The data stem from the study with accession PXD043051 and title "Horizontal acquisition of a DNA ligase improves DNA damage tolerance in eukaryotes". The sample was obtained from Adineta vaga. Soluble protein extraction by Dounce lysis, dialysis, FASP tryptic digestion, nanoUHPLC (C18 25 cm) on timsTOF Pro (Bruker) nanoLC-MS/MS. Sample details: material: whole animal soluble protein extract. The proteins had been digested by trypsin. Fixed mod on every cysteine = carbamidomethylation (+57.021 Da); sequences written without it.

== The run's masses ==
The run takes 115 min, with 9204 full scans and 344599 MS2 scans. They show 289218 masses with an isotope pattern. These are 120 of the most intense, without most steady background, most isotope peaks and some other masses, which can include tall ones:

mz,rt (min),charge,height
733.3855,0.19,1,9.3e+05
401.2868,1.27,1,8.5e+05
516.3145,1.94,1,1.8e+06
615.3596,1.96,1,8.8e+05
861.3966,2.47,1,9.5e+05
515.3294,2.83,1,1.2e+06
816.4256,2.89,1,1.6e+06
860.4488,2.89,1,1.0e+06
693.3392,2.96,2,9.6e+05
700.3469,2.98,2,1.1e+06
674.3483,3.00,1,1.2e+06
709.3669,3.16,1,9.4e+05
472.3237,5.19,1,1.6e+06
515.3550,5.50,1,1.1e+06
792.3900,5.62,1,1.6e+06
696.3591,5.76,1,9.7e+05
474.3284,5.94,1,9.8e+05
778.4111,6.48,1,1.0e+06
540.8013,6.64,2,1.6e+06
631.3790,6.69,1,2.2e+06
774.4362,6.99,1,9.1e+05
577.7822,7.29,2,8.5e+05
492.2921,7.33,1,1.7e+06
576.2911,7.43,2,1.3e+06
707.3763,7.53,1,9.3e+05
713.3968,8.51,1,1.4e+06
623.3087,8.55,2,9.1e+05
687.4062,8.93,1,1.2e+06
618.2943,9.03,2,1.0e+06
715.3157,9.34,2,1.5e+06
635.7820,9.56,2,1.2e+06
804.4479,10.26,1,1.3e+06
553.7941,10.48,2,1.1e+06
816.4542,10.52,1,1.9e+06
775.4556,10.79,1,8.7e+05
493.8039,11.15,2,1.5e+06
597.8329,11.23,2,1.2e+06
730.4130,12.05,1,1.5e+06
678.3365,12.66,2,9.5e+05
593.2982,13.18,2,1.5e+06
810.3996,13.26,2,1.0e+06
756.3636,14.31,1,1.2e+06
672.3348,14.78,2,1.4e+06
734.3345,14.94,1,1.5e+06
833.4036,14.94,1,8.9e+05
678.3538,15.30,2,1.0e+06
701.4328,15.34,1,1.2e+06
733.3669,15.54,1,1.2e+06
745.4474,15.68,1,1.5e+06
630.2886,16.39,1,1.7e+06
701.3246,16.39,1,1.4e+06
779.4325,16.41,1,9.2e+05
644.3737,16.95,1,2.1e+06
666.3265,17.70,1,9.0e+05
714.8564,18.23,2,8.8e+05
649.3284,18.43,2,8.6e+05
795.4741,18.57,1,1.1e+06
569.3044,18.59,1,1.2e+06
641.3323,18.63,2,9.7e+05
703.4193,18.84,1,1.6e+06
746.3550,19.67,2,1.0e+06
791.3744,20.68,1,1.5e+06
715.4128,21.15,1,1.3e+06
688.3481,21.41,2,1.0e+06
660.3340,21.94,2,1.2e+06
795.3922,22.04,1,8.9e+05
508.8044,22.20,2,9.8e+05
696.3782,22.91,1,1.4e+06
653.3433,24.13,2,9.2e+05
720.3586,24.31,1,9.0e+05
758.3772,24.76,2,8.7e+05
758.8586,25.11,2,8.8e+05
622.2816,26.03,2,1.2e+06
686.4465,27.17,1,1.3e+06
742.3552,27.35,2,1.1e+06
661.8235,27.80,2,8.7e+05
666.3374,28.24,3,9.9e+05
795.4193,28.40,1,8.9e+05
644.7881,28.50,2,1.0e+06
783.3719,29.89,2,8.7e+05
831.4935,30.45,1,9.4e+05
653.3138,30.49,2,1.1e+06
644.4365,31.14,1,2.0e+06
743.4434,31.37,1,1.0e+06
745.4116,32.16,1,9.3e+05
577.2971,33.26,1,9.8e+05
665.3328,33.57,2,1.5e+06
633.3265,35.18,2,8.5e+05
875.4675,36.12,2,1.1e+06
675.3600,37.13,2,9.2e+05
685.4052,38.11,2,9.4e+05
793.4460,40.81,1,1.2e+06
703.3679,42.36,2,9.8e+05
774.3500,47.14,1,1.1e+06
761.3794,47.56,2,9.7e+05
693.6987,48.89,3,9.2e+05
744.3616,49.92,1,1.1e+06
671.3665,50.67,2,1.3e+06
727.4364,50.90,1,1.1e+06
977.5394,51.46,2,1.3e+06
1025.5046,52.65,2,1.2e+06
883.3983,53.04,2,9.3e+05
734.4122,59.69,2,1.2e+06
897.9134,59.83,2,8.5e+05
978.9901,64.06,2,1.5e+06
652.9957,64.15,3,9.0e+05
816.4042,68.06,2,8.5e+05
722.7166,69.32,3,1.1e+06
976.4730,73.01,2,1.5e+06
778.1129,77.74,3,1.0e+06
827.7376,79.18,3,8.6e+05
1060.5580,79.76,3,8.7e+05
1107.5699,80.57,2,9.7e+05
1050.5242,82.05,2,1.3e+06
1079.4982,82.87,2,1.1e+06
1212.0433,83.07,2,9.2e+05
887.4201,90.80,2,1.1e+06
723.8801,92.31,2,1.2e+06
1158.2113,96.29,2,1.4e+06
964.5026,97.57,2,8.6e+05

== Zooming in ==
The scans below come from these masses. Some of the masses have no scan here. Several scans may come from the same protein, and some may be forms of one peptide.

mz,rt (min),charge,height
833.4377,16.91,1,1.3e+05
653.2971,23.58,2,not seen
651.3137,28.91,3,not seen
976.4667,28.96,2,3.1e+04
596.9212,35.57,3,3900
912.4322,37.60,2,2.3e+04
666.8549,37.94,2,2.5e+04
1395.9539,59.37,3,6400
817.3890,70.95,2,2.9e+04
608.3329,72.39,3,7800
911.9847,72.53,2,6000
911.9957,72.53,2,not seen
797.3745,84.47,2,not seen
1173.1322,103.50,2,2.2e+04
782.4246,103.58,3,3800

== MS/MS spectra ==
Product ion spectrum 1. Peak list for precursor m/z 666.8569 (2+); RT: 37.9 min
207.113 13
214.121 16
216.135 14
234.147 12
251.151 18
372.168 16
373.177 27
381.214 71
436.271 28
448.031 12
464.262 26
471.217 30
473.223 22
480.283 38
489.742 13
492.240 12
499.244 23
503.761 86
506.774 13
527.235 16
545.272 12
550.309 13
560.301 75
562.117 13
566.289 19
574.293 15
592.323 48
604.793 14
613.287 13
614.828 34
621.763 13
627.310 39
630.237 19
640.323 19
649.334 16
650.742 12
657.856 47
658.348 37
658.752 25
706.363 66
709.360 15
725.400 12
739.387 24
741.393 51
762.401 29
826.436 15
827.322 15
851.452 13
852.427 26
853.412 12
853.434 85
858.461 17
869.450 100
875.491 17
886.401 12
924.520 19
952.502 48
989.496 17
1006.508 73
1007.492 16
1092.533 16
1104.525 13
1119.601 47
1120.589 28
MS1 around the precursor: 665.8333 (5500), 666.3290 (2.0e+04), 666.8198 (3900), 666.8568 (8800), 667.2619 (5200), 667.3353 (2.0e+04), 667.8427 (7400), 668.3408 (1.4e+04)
Sequence: NVLHQNFVFSK, 99%
Protein: Uncharacterized protein (EDS130_LOCUS34244, A0A815II64, Adineta ricciae)
Identified fragments: 234.147 y(2)+ | 381.214 y(3)+ | 480.283 y(4)+ | 741.393 y(6)+ | 869.450 y(7)+ | 1006.508 y(8)+ | 503.761 y(8)++ | 1119.601 y(9)+ | 560.301 y(9)++ | 214.121 b(2)+ | 464.262 b(4)+ | 592.323 b(5)+ | 706.363 b(6)+ | 853.434 b(7)+ | 952.502 b(8)+ | 216.135 y(2)-H2O+ | 851.452 y(7)-H2O+ | 852.427 y(7)-NH3+ | 989.496 y(8)-NH3+ | 436.271 a(4)+ | 657.856 parent-H2O++ | 658.348 parent-NH3++ | 251.151 internal-LH | 527.235 internal-HQNF

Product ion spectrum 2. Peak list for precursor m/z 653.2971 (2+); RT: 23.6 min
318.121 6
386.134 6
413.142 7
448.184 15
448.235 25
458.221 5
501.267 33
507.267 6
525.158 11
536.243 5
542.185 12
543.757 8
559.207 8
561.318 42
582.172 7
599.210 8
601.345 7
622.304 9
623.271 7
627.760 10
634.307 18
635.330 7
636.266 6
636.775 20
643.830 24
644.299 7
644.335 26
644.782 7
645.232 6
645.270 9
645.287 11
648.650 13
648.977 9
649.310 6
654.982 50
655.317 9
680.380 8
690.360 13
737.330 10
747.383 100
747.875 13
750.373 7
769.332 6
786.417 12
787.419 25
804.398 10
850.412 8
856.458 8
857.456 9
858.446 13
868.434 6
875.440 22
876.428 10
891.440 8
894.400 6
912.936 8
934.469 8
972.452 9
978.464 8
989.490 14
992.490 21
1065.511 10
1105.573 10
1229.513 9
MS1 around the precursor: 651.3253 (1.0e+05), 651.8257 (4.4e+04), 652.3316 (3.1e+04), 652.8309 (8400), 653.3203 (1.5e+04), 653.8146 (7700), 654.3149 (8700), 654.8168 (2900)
Sequence: SDNNQGEICIR, 99%
Protein: a variant or close relative of long-chain-fatty-acid--CoA ligase (EDS130_LOCUS10647, A0A815JHK8, Adineta ricciae)
Identified fragments: 448.235 y(3)+ | 561.318 y(4)+ | 690.360 y(5)+ | 747.383 y(6)+ | 875.440 y(7)+ | 989.490 y(8)+ | 559.207 b(5)+ | 972.452 y(8)-NH3+ | 543.757 y(9)-NH3++ | 413.142 b(4)-H2O+ | 542.185 b(5)-NH3+ | 599.210 b(6)-NH3+ | 644.782 parent-NH3++ | 645.287 parent-NH3++ M+1

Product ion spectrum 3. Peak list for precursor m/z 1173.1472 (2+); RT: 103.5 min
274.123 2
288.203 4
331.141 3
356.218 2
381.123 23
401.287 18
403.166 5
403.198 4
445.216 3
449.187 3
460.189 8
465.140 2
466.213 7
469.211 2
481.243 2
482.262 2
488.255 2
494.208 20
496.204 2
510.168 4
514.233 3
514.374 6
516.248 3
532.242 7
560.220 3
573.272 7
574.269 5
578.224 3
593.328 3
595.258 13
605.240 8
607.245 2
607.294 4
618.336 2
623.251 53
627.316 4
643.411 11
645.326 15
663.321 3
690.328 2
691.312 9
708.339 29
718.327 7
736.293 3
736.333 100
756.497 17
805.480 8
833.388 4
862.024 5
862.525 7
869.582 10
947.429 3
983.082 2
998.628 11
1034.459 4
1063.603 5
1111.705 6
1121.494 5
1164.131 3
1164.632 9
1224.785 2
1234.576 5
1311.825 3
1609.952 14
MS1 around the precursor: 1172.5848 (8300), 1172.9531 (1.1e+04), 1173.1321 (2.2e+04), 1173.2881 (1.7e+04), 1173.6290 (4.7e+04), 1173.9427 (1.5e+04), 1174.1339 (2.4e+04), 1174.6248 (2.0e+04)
Sequence: YGCVELPNTSIIEILEILLR, 99%
Protein: Uncharacterized protein (EDS130_LOCUS34244, A0A815II64, Adineta ricciae)
Identified fragments: 288.203 y(2)+ | 401.287 y(3)+ | 514.374 y(4)+ | 643.411 y(5)+ | 756.497 y(6)+ | 869.582 y(7)+ | 998.628 y(8)+ | 1111.705 y(9)+ | 1224.785 y(10)+ | 1311.825 y(11)+ | 983.082 y(17)++ | 381.123 b(3)+ | 1034.459 b(9)+ | 1121.494 b(10)+ | 1234.576 b(11)+ | 1164.131 parent-H2O++ | 1164.632 parent-NH3++ | 356.218 internal-IIE

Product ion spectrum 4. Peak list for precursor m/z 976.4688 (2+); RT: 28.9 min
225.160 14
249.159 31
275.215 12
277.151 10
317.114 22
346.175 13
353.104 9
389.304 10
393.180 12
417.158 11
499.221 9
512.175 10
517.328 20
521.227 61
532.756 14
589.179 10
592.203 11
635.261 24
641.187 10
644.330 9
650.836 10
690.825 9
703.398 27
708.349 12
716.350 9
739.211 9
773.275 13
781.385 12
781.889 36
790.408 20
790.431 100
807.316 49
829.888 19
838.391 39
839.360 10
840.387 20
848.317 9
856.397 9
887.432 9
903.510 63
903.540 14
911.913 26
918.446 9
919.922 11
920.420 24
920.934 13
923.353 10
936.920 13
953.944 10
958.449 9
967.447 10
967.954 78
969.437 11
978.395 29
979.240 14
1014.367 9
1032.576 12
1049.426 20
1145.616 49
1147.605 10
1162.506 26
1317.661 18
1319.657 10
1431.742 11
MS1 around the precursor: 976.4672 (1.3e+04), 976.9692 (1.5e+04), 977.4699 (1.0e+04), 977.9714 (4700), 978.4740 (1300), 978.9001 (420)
Sequence: IYDQ(+0.98)NGDNQISGEEIKK, 50%; alternatively IYDQN(+0.98)GDNQISGEEIKK, 50%
The doubt is over which residue is modified.
Protein: EF-hand domain-containing protein (XAT740_LOCUS44275, A0A815YC43, Adineta ricciae)
Identified fragments for the first candidate: 517.328 y(4)+ | 703.398 y(6)+ | 790.431 y(7)+ | 903.510 y(8)+ | 1145.616 y(10)+ | 1317.661 y(12)+ | 716.350 y(13)++ | 838.391 y(15)++ | 919.922 y(16)++ | 277.151 b(2)+ | 521.227 b(4)+ | 635.261 b(5)+ | 807.316 b(7)+ | 1049.426 b(9)+ | 1162.506 b(10)+ | 650.836 y(12)-NH3++ | 829.888 y(15)-NH3++ | 249.159 a(2)+ | 967.447 parent-H2O++ | 967.954 parent-NH3++

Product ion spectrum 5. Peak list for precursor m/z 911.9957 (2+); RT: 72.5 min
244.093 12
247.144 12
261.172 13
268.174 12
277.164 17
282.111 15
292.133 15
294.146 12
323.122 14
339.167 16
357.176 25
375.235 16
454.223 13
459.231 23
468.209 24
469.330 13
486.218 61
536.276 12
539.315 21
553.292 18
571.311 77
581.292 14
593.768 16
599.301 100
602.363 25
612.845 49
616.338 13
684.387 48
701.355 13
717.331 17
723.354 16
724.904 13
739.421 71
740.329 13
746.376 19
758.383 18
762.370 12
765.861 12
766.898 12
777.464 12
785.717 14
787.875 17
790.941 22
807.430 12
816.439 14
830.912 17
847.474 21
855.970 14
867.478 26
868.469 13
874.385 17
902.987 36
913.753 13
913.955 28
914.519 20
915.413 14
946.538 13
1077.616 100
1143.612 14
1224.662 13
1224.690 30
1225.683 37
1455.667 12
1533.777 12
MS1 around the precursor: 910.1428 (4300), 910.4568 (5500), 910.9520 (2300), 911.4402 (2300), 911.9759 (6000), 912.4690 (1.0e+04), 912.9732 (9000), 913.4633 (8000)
Sequence: ELNEIFPLQHLNSLR, 99%
Protein: IRG-type G domain-containing protein (EDS130_LOCUS11185, A0A815LFZ1, Adineta ricciae)
Identified fragments: 375.235 y(3)+ | 602.363 y(5)+ | 739.421 y(6)+ | 867.478 y(7)+ | 1077.616 y(9)+ | 539.315 y(9)++ | 1224.690 y(10)+ | 612.845 y(10)++ | 790.941 y(13)++ | 847.474 y(14)++ | 357.176 b(3)+ | 486.218 b(4)+ | 599.301 b(5)+ | 746.376 b(6)+ | 724.904 y(12)-H2O++ | 339.167 b(3)-H2O+ | 468.209 b(4)-H2O+ | 581.292 b(5)-H2O+ | 816.439 b(14)-NH3++ | 571.311 a(5)+ | 902.987 parent-H2O++ | 244.093 internal-NE | 1225.683 y(10)+ M+1

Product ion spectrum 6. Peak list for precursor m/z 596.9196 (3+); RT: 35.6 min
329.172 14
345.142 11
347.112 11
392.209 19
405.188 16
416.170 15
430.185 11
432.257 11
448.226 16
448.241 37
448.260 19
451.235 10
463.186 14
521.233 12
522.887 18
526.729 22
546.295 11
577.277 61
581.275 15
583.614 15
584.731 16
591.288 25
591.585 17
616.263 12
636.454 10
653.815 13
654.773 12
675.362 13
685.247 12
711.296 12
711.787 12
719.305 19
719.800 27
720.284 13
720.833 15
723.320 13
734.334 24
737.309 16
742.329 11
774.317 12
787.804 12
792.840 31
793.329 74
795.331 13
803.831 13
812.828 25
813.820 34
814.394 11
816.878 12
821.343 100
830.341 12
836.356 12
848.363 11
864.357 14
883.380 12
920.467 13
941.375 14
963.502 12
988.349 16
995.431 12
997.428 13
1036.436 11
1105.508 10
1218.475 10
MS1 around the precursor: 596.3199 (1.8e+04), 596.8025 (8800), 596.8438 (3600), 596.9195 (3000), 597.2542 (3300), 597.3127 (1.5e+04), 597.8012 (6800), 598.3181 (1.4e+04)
Sequence: unknown

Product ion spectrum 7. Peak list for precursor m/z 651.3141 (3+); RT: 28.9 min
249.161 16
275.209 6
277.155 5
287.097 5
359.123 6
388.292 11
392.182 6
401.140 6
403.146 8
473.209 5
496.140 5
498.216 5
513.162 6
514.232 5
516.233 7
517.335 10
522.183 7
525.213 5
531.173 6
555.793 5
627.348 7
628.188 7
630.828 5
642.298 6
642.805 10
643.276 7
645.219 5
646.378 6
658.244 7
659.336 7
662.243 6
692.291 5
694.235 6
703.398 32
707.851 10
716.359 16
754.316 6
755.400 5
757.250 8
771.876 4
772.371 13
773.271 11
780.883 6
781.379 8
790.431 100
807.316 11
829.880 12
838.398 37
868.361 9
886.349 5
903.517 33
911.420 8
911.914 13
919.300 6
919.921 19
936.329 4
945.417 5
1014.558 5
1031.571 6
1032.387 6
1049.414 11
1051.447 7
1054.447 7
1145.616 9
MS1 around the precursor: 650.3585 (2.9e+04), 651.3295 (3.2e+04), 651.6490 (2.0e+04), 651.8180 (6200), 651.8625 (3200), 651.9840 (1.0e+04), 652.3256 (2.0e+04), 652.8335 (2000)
Sequence: IYDQ(+0.98)NGDNQISGEEIKK, 70%; alternatively IYDQN(+0.98)GDNQISGEEIKK, 30%
The doubt is over which residue is modified.
Protein: EF-hand domain-containing protein (XAT740_LOCUS44275, A0A815YC43, Adineta ricciae)
Identified fragments for the first candidate: 275.209 y(2)+ | 388.292 y(3)+ | 517.335 y(4)+ | 646.378 y(5)+ | 703.398 y(6)+ | 790.431 y(7)+ | 903.517 y(8)+ | 1031.571 y(9)+ | 1145.616 y(10)+ | 630.828 y(11)++ | 659.336 y(12)++ | 716.359 y(13)++ | 780.883 y(14)++ | 838.398 y(15)++ | 919.921 y(16)++ | 277.155 b(2)+ | 392.182 b(3)+ | 692.291 b(6)+ | 807.316 b(7)+ | 1049.414 b(9)+ | 1014.558 y(9)-NH3+ | 707.851 y(13)-NH3++ | 771.876 y(14)-H2O++ | 772.371 y(14)-NH3++ | 829.880 y(15)-NH3++ | 911.420 y(16)-NH3++ | 1032.387 b(9)-NH3+ | 249.161 a(2)+ | 287.097 internal-NGD | 359.123 internal-DQ(+0.98)N | 401.140 internal-NGDN | 403.146 internal-SGEE | 522.183 internal-YDQ(+0.98)N | 781.379 y(14)++ M+1 | 911.914 y(16)-NH3++ M+1

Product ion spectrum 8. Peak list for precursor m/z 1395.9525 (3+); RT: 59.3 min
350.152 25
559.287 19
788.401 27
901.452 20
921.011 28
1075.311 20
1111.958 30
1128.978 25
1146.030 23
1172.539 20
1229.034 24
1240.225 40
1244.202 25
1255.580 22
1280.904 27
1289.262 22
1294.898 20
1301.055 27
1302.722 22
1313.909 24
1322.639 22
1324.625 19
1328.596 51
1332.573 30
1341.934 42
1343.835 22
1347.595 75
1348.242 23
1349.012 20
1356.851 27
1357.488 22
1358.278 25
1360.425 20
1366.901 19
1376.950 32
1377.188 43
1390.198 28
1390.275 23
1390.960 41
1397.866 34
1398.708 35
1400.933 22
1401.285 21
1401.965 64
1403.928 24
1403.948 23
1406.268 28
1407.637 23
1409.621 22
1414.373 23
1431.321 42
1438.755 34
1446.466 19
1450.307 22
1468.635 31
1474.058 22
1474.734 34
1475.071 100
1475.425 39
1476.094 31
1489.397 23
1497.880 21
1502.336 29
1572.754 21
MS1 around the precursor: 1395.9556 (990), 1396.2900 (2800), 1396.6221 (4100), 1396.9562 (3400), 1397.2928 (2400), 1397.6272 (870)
Sequence: unassigned

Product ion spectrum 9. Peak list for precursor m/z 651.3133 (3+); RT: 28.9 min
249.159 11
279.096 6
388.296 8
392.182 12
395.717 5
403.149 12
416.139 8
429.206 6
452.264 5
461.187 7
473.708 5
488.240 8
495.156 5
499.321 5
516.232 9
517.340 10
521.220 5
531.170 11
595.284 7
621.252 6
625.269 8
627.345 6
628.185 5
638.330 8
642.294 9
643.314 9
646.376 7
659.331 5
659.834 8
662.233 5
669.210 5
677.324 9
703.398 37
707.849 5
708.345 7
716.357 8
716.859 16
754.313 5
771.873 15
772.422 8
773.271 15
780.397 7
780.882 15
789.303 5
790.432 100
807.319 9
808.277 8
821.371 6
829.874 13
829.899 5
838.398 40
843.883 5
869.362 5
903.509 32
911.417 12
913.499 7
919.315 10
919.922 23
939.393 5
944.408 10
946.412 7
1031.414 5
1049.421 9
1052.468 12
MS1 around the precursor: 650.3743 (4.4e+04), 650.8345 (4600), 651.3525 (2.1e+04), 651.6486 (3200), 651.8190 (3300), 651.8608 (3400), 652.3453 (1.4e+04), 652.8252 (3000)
Sequence: IYDQN(+0.98)GDNQISGEEIKK, 70%; alternatively IYDQ(+0.98)NGDNQISGEEIKK, 20%
The doubt is over which residue is modified.
Protein: EF-hand domain-containing protein (XAT740_LOCUS44275, A0A815YC43, Adineta ricciae)
Identified fragments for the first candidate: 388.296 y(3)+ | 517.340 y(4)+ | 646.376 y(5)+ | 703.398 y(6)+ | 790.432 y(7)+ | 395.717 y(7)++ | 903.509 y(8)+ | 452.264 y(8)++ | 659.331 y(12)++ | 716.859 y(13)++ | 780.882 y(14)++ | 838.398 y(15)++ | 919.922 y(16)++ | 392.182 b(3)+ | 807.319 b(7)+ | 1049.421 b(9)+ | 499.321 y(4)-H2O+ | 772.422 y(7)-H2O+ | 707.849 y(13)-H2O++ | 708.345 y(13)-NH3++ | 771.873 y(14)-H2O++ | 829.874 y(15)-NH3++ | 911.417 y(16)-NH3++ | 789.303 b(7)-H2O+ | 1031.414 b(9)-H2O+ | 249.159 a(2)+ | 279.096 internal-YD | 403.149 internal-SGEE | 416.139 internal-DQN(+0.98)G | 659.834 y(12)++ M+1

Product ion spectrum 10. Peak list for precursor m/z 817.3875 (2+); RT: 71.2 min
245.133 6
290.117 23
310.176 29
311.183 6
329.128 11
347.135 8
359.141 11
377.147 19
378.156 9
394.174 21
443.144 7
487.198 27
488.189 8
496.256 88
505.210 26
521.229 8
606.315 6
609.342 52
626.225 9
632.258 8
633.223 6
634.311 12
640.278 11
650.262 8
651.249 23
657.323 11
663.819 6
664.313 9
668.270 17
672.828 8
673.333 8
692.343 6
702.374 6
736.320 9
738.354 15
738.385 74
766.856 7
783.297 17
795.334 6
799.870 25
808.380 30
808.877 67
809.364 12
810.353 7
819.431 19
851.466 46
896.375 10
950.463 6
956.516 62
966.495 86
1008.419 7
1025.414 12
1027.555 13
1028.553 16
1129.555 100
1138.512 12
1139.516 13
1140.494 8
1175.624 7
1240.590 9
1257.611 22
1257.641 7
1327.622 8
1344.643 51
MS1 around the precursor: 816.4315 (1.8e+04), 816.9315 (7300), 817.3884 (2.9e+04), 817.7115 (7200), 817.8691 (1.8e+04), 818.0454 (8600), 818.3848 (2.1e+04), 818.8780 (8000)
Sequence: TGMSQYDLELWYK, 99%
Protein: EF-hand domain-containing protein (XAT740_LOCUS44275, A0A815YC43, Adineta ricciae)
Identified fragments: 310.176 y(2)+ | 496.256 y(3)+ | 609.342 y(4)+ | 738.385 y(5)+ | 851.466 y(6)+ | 966.495 y(7)+ | 1129.555 y(8)+ | 1257.611 y(9)+ | 1344.643 y(10)+ | 672.828 y(10)++ | 738.354 y(11)++ | 766.856 y(12)++ | 290.117 b(3)+ | 377.147 b(4)+ | 505.210 b(5)+ | 668.270 b(6)+ | 783.297 b(7)+ | 896.375 b(8)+ | 1025.414 b(9)+ | 1138.512 b(10)+ | 1240.590 y(9)-NH3+ | 1327.622 y(10)-NH3+ | 663.819 y(10)-H2O++ | 664.313 y(10)-NH3++ | 359.141 b(4)-H2O+ | 487.198 b(5)-H2O+ | 488.189 b(5)-NH3+ | 650.262 b(6)-H2O+ | 651.249 b(6)-NH3+ | 640.278 a(6)+ | 808.380 parent-H2O++ | 808.877 parent-NH3++ | 329.128 internal-MSQ-H2O | 347.135 internal-MSQ | 673.333 y(10)++ M+1 | 1139.516 b(10)+ M+1

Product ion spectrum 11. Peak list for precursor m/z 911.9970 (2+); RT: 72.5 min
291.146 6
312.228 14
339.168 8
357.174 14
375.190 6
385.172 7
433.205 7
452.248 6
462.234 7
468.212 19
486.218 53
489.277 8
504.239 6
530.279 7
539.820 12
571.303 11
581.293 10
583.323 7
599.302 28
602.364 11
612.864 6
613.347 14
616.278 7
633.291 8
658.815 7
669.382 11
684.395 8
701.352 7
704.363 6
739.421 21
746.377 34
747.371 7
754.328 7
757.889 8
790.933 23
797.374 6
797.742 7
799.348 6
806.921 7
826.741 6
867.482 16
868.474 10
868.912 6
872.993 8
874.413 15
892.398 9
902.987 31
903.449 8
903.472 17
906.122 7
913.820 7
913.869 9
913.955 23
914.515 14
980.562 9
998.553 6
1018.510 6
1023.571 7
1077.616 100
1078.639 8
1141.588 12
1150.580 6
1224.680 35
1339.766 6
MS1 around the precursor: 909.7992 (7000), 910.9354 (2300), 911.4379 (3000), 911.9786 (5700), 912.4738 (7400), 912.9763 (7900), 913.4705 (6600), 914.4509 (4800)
Same precursor as scan 5 and at about the same time. Recurring here: scan 5's b(5)+, b(6)+, y(5)+, y(6)+, y(7)+, y(9)+, y(10)+ and y(13)++.
Sequence: ELNEIFPLQHLNSLR, 99%
Protein: IRG-type G domain-containing protein (EDS130_LOCUS11185, A0A815LFZ1, Adineta ricciae)
Identified fragments: 489.277 y(4)+ | 602.364 y(5)+ | 739.421 y(6)+ | 867.482 y(7)+ | 980.562 y(8)+ | 1077.616 y(9)+ | 1224.680 y(10)+ | 669.382 y(11)++ | 790.933 y(13)++ | 357.174 b(3)+ | 486.218 b(4)+ | 599.302 b(5)+ | 746.377 b(6)+ | 339.168 b(3)-H2O+ | 468.212 b(4)-H2O+ | 581.293 b(5)-H2O+ | 902.987 parent-H2O++ | 903.472 parent-NH3++

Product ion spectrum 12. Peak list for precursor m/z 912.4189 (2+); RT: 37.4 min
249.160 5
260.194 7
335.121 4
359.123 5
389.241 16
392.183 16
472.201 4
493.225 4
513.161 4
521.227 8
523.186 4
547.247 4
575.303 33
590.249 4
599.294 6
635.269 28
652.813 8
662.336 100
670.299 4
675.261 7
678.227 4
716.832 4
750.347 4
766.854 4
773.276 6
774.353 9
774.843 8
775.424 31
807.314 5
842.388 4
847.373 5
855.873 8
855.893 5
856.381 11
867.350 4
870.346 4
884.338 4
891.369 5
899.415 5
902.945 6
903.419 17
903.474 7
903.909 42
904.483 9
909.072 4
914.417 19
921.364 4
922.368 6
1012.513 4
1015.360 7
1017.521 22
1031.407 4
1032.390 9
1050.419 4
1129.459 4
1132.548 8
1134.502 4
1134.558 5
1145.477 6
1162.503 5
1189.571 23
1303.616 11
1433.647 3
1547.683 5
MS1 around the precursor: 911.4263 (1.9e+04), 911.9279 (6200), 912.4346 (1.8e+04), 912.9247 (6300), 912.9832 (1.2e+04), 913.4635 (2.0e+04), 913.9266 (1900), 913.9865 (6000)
Sequence: IYDQ(+0.98)NGDNQISGEEIK, 95%
Protein: EF-hand domain-containing protein (XAT740_LOCUS44275, A0A815YC43, Adineta ricciae)
Identified fragments: 260.194 y(2)+ | 389.241 y(3)+ | 575.303 y(5)+ | 662.336 y(6)+ | 775.424 y(7)+ | 903.474 y(8)+ | 1017.521 y(9)+ | 1132.548 y(10)+ | 1189.571 y(11)+ | 1303.616 y(12)+ | 716.832 y(13)++ | 1547.683 y(14)+ | 774.353 y(14)++ | 855.873 y(15)++ | 392.183 b(3)+ | 521.227 b(4)+ | 635.269 b(5)+ | 807.314 b(7)+ | 921.364 b(8)+ | 1162.503 b(10)+ | 847.373 y(15)-NH3++ | 675.261 b(6)-NH3+ | 1031.407 b(9)-H2O+ | 1032.390 b(9)-NH3+ | 1145.477 b(10)-NH3+ | 249.160 a(2)+ | 1134.502 a(10)+ | 903.419 parent-H2O++ | 903.909 parent-NH3++ | 856.381 y(15)++ M+1

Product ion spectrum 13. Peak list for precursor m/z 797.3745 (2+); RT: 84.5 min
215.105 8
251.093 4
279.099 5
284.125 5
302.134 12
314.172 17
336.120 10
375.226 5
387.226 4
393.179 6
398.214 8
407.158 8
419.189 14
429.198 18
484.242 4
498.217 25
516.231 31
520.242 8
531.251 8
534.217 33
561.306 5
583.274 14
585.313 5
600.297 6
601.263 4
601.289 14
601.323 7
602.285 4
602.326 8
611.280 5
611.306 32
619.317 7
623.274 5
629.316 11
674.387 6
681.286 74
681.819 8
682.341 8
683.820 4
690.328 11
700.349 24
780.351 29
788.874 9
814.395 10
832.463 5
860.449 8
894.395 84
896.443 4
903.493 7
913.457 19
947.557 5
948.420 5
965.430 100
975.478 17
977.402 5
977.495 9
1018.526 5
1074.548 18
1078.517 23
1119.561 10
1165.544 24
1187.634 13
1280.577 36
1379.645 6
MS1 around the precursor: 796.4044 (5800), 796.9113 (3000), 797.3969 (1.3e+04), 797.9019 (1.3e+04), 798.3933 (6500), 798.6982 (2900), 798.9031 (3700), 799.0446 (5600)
Sequence: DVVDSLANVFDEDR, 99%
Protein: EF-hand domain-containing protein (XAT740_LOCUS44275, A0A815YC43, Adineta ricciae)
Identified fragments: 419.189 y(3)+ | 534.217 y(4)+ | 681.286 y(5)+ | 780.351 y(6)+ | 894.395 y(7)+ | 965.430 y(8)+ | 1078.517 y(9)+ | 1165.544 y(10)+ | 583.274 y(10)++ | 1280.577 y(11)+ | 1379.645 y(12)+ | 690.328 y(12)++ | 215.105 b(2)+ | 314.172 b(3)+ | 429.198 b(4)+ | 516.231 b(5)+ | 629.316 b(6)+ | 700.349 b(7)+ | 814.395 b(8)+ | 913.457 b(9)+ | 531.251 y(9)-NH3++ | 681.819 y(12)-NH3++ | 498.217 b(5)-H2O+ | 611.306 b(6)-H2O+ | 682.341 b(7)-H2O+ | 896.443 b(9)-NH3+ | 601.323 a(6)+ | 284.125 internal-VDS-H2O | 302.134 internal-VDS

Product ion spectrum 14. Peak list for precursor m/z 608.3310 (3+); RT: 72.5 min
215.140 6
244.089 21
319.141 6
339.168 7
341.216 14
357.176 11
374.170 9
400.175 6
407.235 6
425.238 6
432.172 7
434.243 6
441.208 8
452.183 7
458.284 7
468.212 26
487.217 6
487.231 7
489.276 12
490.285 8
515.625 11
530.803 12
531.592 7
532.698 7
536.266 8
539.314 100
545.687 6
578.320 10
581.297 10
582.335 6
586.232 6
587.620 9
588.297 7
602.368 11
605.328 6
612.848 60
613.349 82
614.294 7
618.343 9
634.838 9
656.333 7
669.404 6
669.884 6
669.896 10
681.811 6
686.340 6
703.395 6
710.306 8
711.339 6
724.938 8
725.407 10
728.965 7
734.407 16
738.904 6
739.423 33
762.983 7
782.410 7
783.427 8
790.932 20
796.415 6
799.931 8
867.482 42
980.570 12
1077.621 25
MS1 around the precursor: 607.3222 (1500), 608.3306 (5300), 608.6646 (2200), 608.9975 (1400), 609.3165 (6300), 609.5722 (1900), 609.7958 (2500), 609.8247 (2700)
Same neutral mass as scan 5, in a different charge state and at about the same time. The peaks in common include scan 5's b(3)+, y(5)+, y(6)+, y(7)+, y(9)+, y(9)++, y(10)++ and y(13)++.
Sequence: ELNEIFPLQHLNSLR, 99%
Protein: IRG-type G domain-containing protein (EDS130_LOCUS11185, A0A815LFZ1, Adineta ricciae)
Identified fragments: 489.276 y(4)+ | 602.368 y(5)+ | 739.423 y(6)+ | 867.482 y(7)+ | 434.243 y(7)++ | 980.570 y(8)+ | 1077.621 y(9)+ | 539.314 y(9)++ | 612.848 y(10)++ | 790.932 y(13)++ | 357.176 b(3)+ | 425.238 y(7)-H2O++ | 530.803 y(9)-NH3++ | 725.407 y(12)-NH3++ | 782.410 y(13)-NH3++ | 339.168 b(3)-H2O+ | 468.212 b(4)-H2O+ | 581.297 b(5)-H2O+ | 215.140 a(2)+ | 703.395 internal-PLQHLN | 613.349 y(10)++ M+1

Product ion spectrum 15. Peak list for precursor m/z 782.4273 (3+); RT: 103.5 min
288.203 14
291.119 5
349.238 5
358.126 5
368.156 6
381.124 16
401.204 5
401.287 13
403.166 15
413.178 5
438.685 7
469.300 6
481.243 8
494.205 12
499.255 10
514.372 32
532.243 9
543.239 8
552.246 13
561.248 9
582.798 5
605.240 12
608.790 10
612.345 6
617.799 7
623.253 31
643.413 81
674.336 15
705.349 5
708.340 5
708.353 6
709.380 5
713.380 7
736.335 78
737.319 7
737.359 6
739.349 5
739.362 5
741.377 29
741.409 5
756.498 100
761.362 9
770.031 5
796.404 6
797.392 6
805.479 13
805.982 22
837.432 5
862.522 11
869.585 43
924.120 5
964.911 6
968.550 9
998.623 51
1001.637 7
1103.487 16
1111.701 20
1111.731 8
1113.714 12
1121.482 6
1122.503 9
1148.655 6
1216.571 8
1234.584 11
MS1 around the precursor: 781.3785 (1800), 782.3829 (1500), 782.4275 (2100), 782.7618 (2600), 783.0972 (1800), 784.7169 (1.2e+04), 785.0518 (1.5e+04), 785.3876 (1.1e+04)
Same neutral mass as scan 3, at another charge and at about the same time. Shared peaks include that scan's y(2)+, y(3)+, y(4)+, y(5)+, y(6)+, y(7)+, y(8)+ and y(9)+.
Sequence: YGCVELPNTSIIEILEILLR, 99%
Protein: Uncharacterized protein (EDS130_LOCUS34244, A0A815II64, Adineta ricciae)
Identified fragments: 288.203 y(2)+ | 401.287 y(3)+ | 514.372 y(4)+ | 643.413 y(5)+ | 756.498 y(6)+ | 869.585 y(7)+ | 998.623 y(8)+ | 1111.701 y(9)+ | 381.124 b(3)+ | 1121.482 b(10)+ | 1234.584 b(11)+ | 1103.487 b(10)-H2O+ | 1216.571 b(11)-H2O+ | 469.300 internal-IIEI

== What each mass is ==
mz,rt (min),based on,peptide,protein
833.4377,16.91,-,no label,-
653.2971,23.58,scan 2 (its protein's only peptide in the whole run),SDNNQGEICIR,a variant or close relative of long-chain-fatty-acid--CoA ligase (A0A815JHK8) (rests on one peptide)
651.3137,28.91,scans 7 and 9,IYDQN(+0.98)GDNQISGEEIKK (site uncertain),EF-hand domain-containing protein (A0A815YC43)
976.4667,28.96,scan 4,IYDQ(+0.98)NGDNQISGEEIKK (site uncertain),EF-hand domain-containing protein (A0A815YC43)
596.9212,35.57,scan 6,no label,-
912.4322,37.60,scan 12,IYDQ(+0.98)NGDNQISGEEIK,EF-hand domain-containing protein (A0A815YC43)
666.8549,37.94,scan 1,NVLHQNFVFSK,Uncharacterized protein (A0A815II64)
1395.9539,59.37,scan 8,no label,-
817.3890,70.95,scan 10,TGMSQYDLELWYK,EF-hand domain-containing protein (A0A815YC43)
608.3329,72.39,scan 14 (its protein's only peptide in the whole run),ELNEIFPLQHLNSLR,IRG-type G domain-containing protein (A0A815LFZ1) (rests on one peptide)
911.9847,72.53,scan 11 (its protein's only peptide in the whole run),ELNEIFPLQHLNSLR,IRG-type G domain-containing protein (A0A815LFZ1) (rests on one peptide)
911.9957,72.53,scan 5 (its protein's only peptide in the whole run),ELNEIFPLQHLNSLR,IRG-type G domain-containing protein (A0A815LFZ1) (rests on one peptide)
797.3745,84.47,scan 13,DVVDSLANVFDEDR,EF-hand domain-containing protein (A0A815YC43)
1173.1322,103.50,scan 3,YGCVELPNTSIIEILEILLR,Uncharacterized protein (A0A815II64)
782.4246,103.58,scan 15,YGCVELPNTSIIEILEILLR,Uncharacterized protein (A0A815II64)

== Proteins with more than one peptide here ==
- Scans 1, 3 and 15: 2 peptides of Uncharacterized protein (EDS130_LOCUS34244, A0A815II64, Adineta ricciae). These scans cover residues 169-188 and 204-214 of its 235 residues.
- Scans 4, 7, 9, 10, 12 and 13: 4 peptides of EF-hand domain-containing protein (XAT740_LOCUS44275, A0A815YC43, Adineta ricciae). These scans cover residues 23-35, 68-81 and 112-128 of its 251 residues.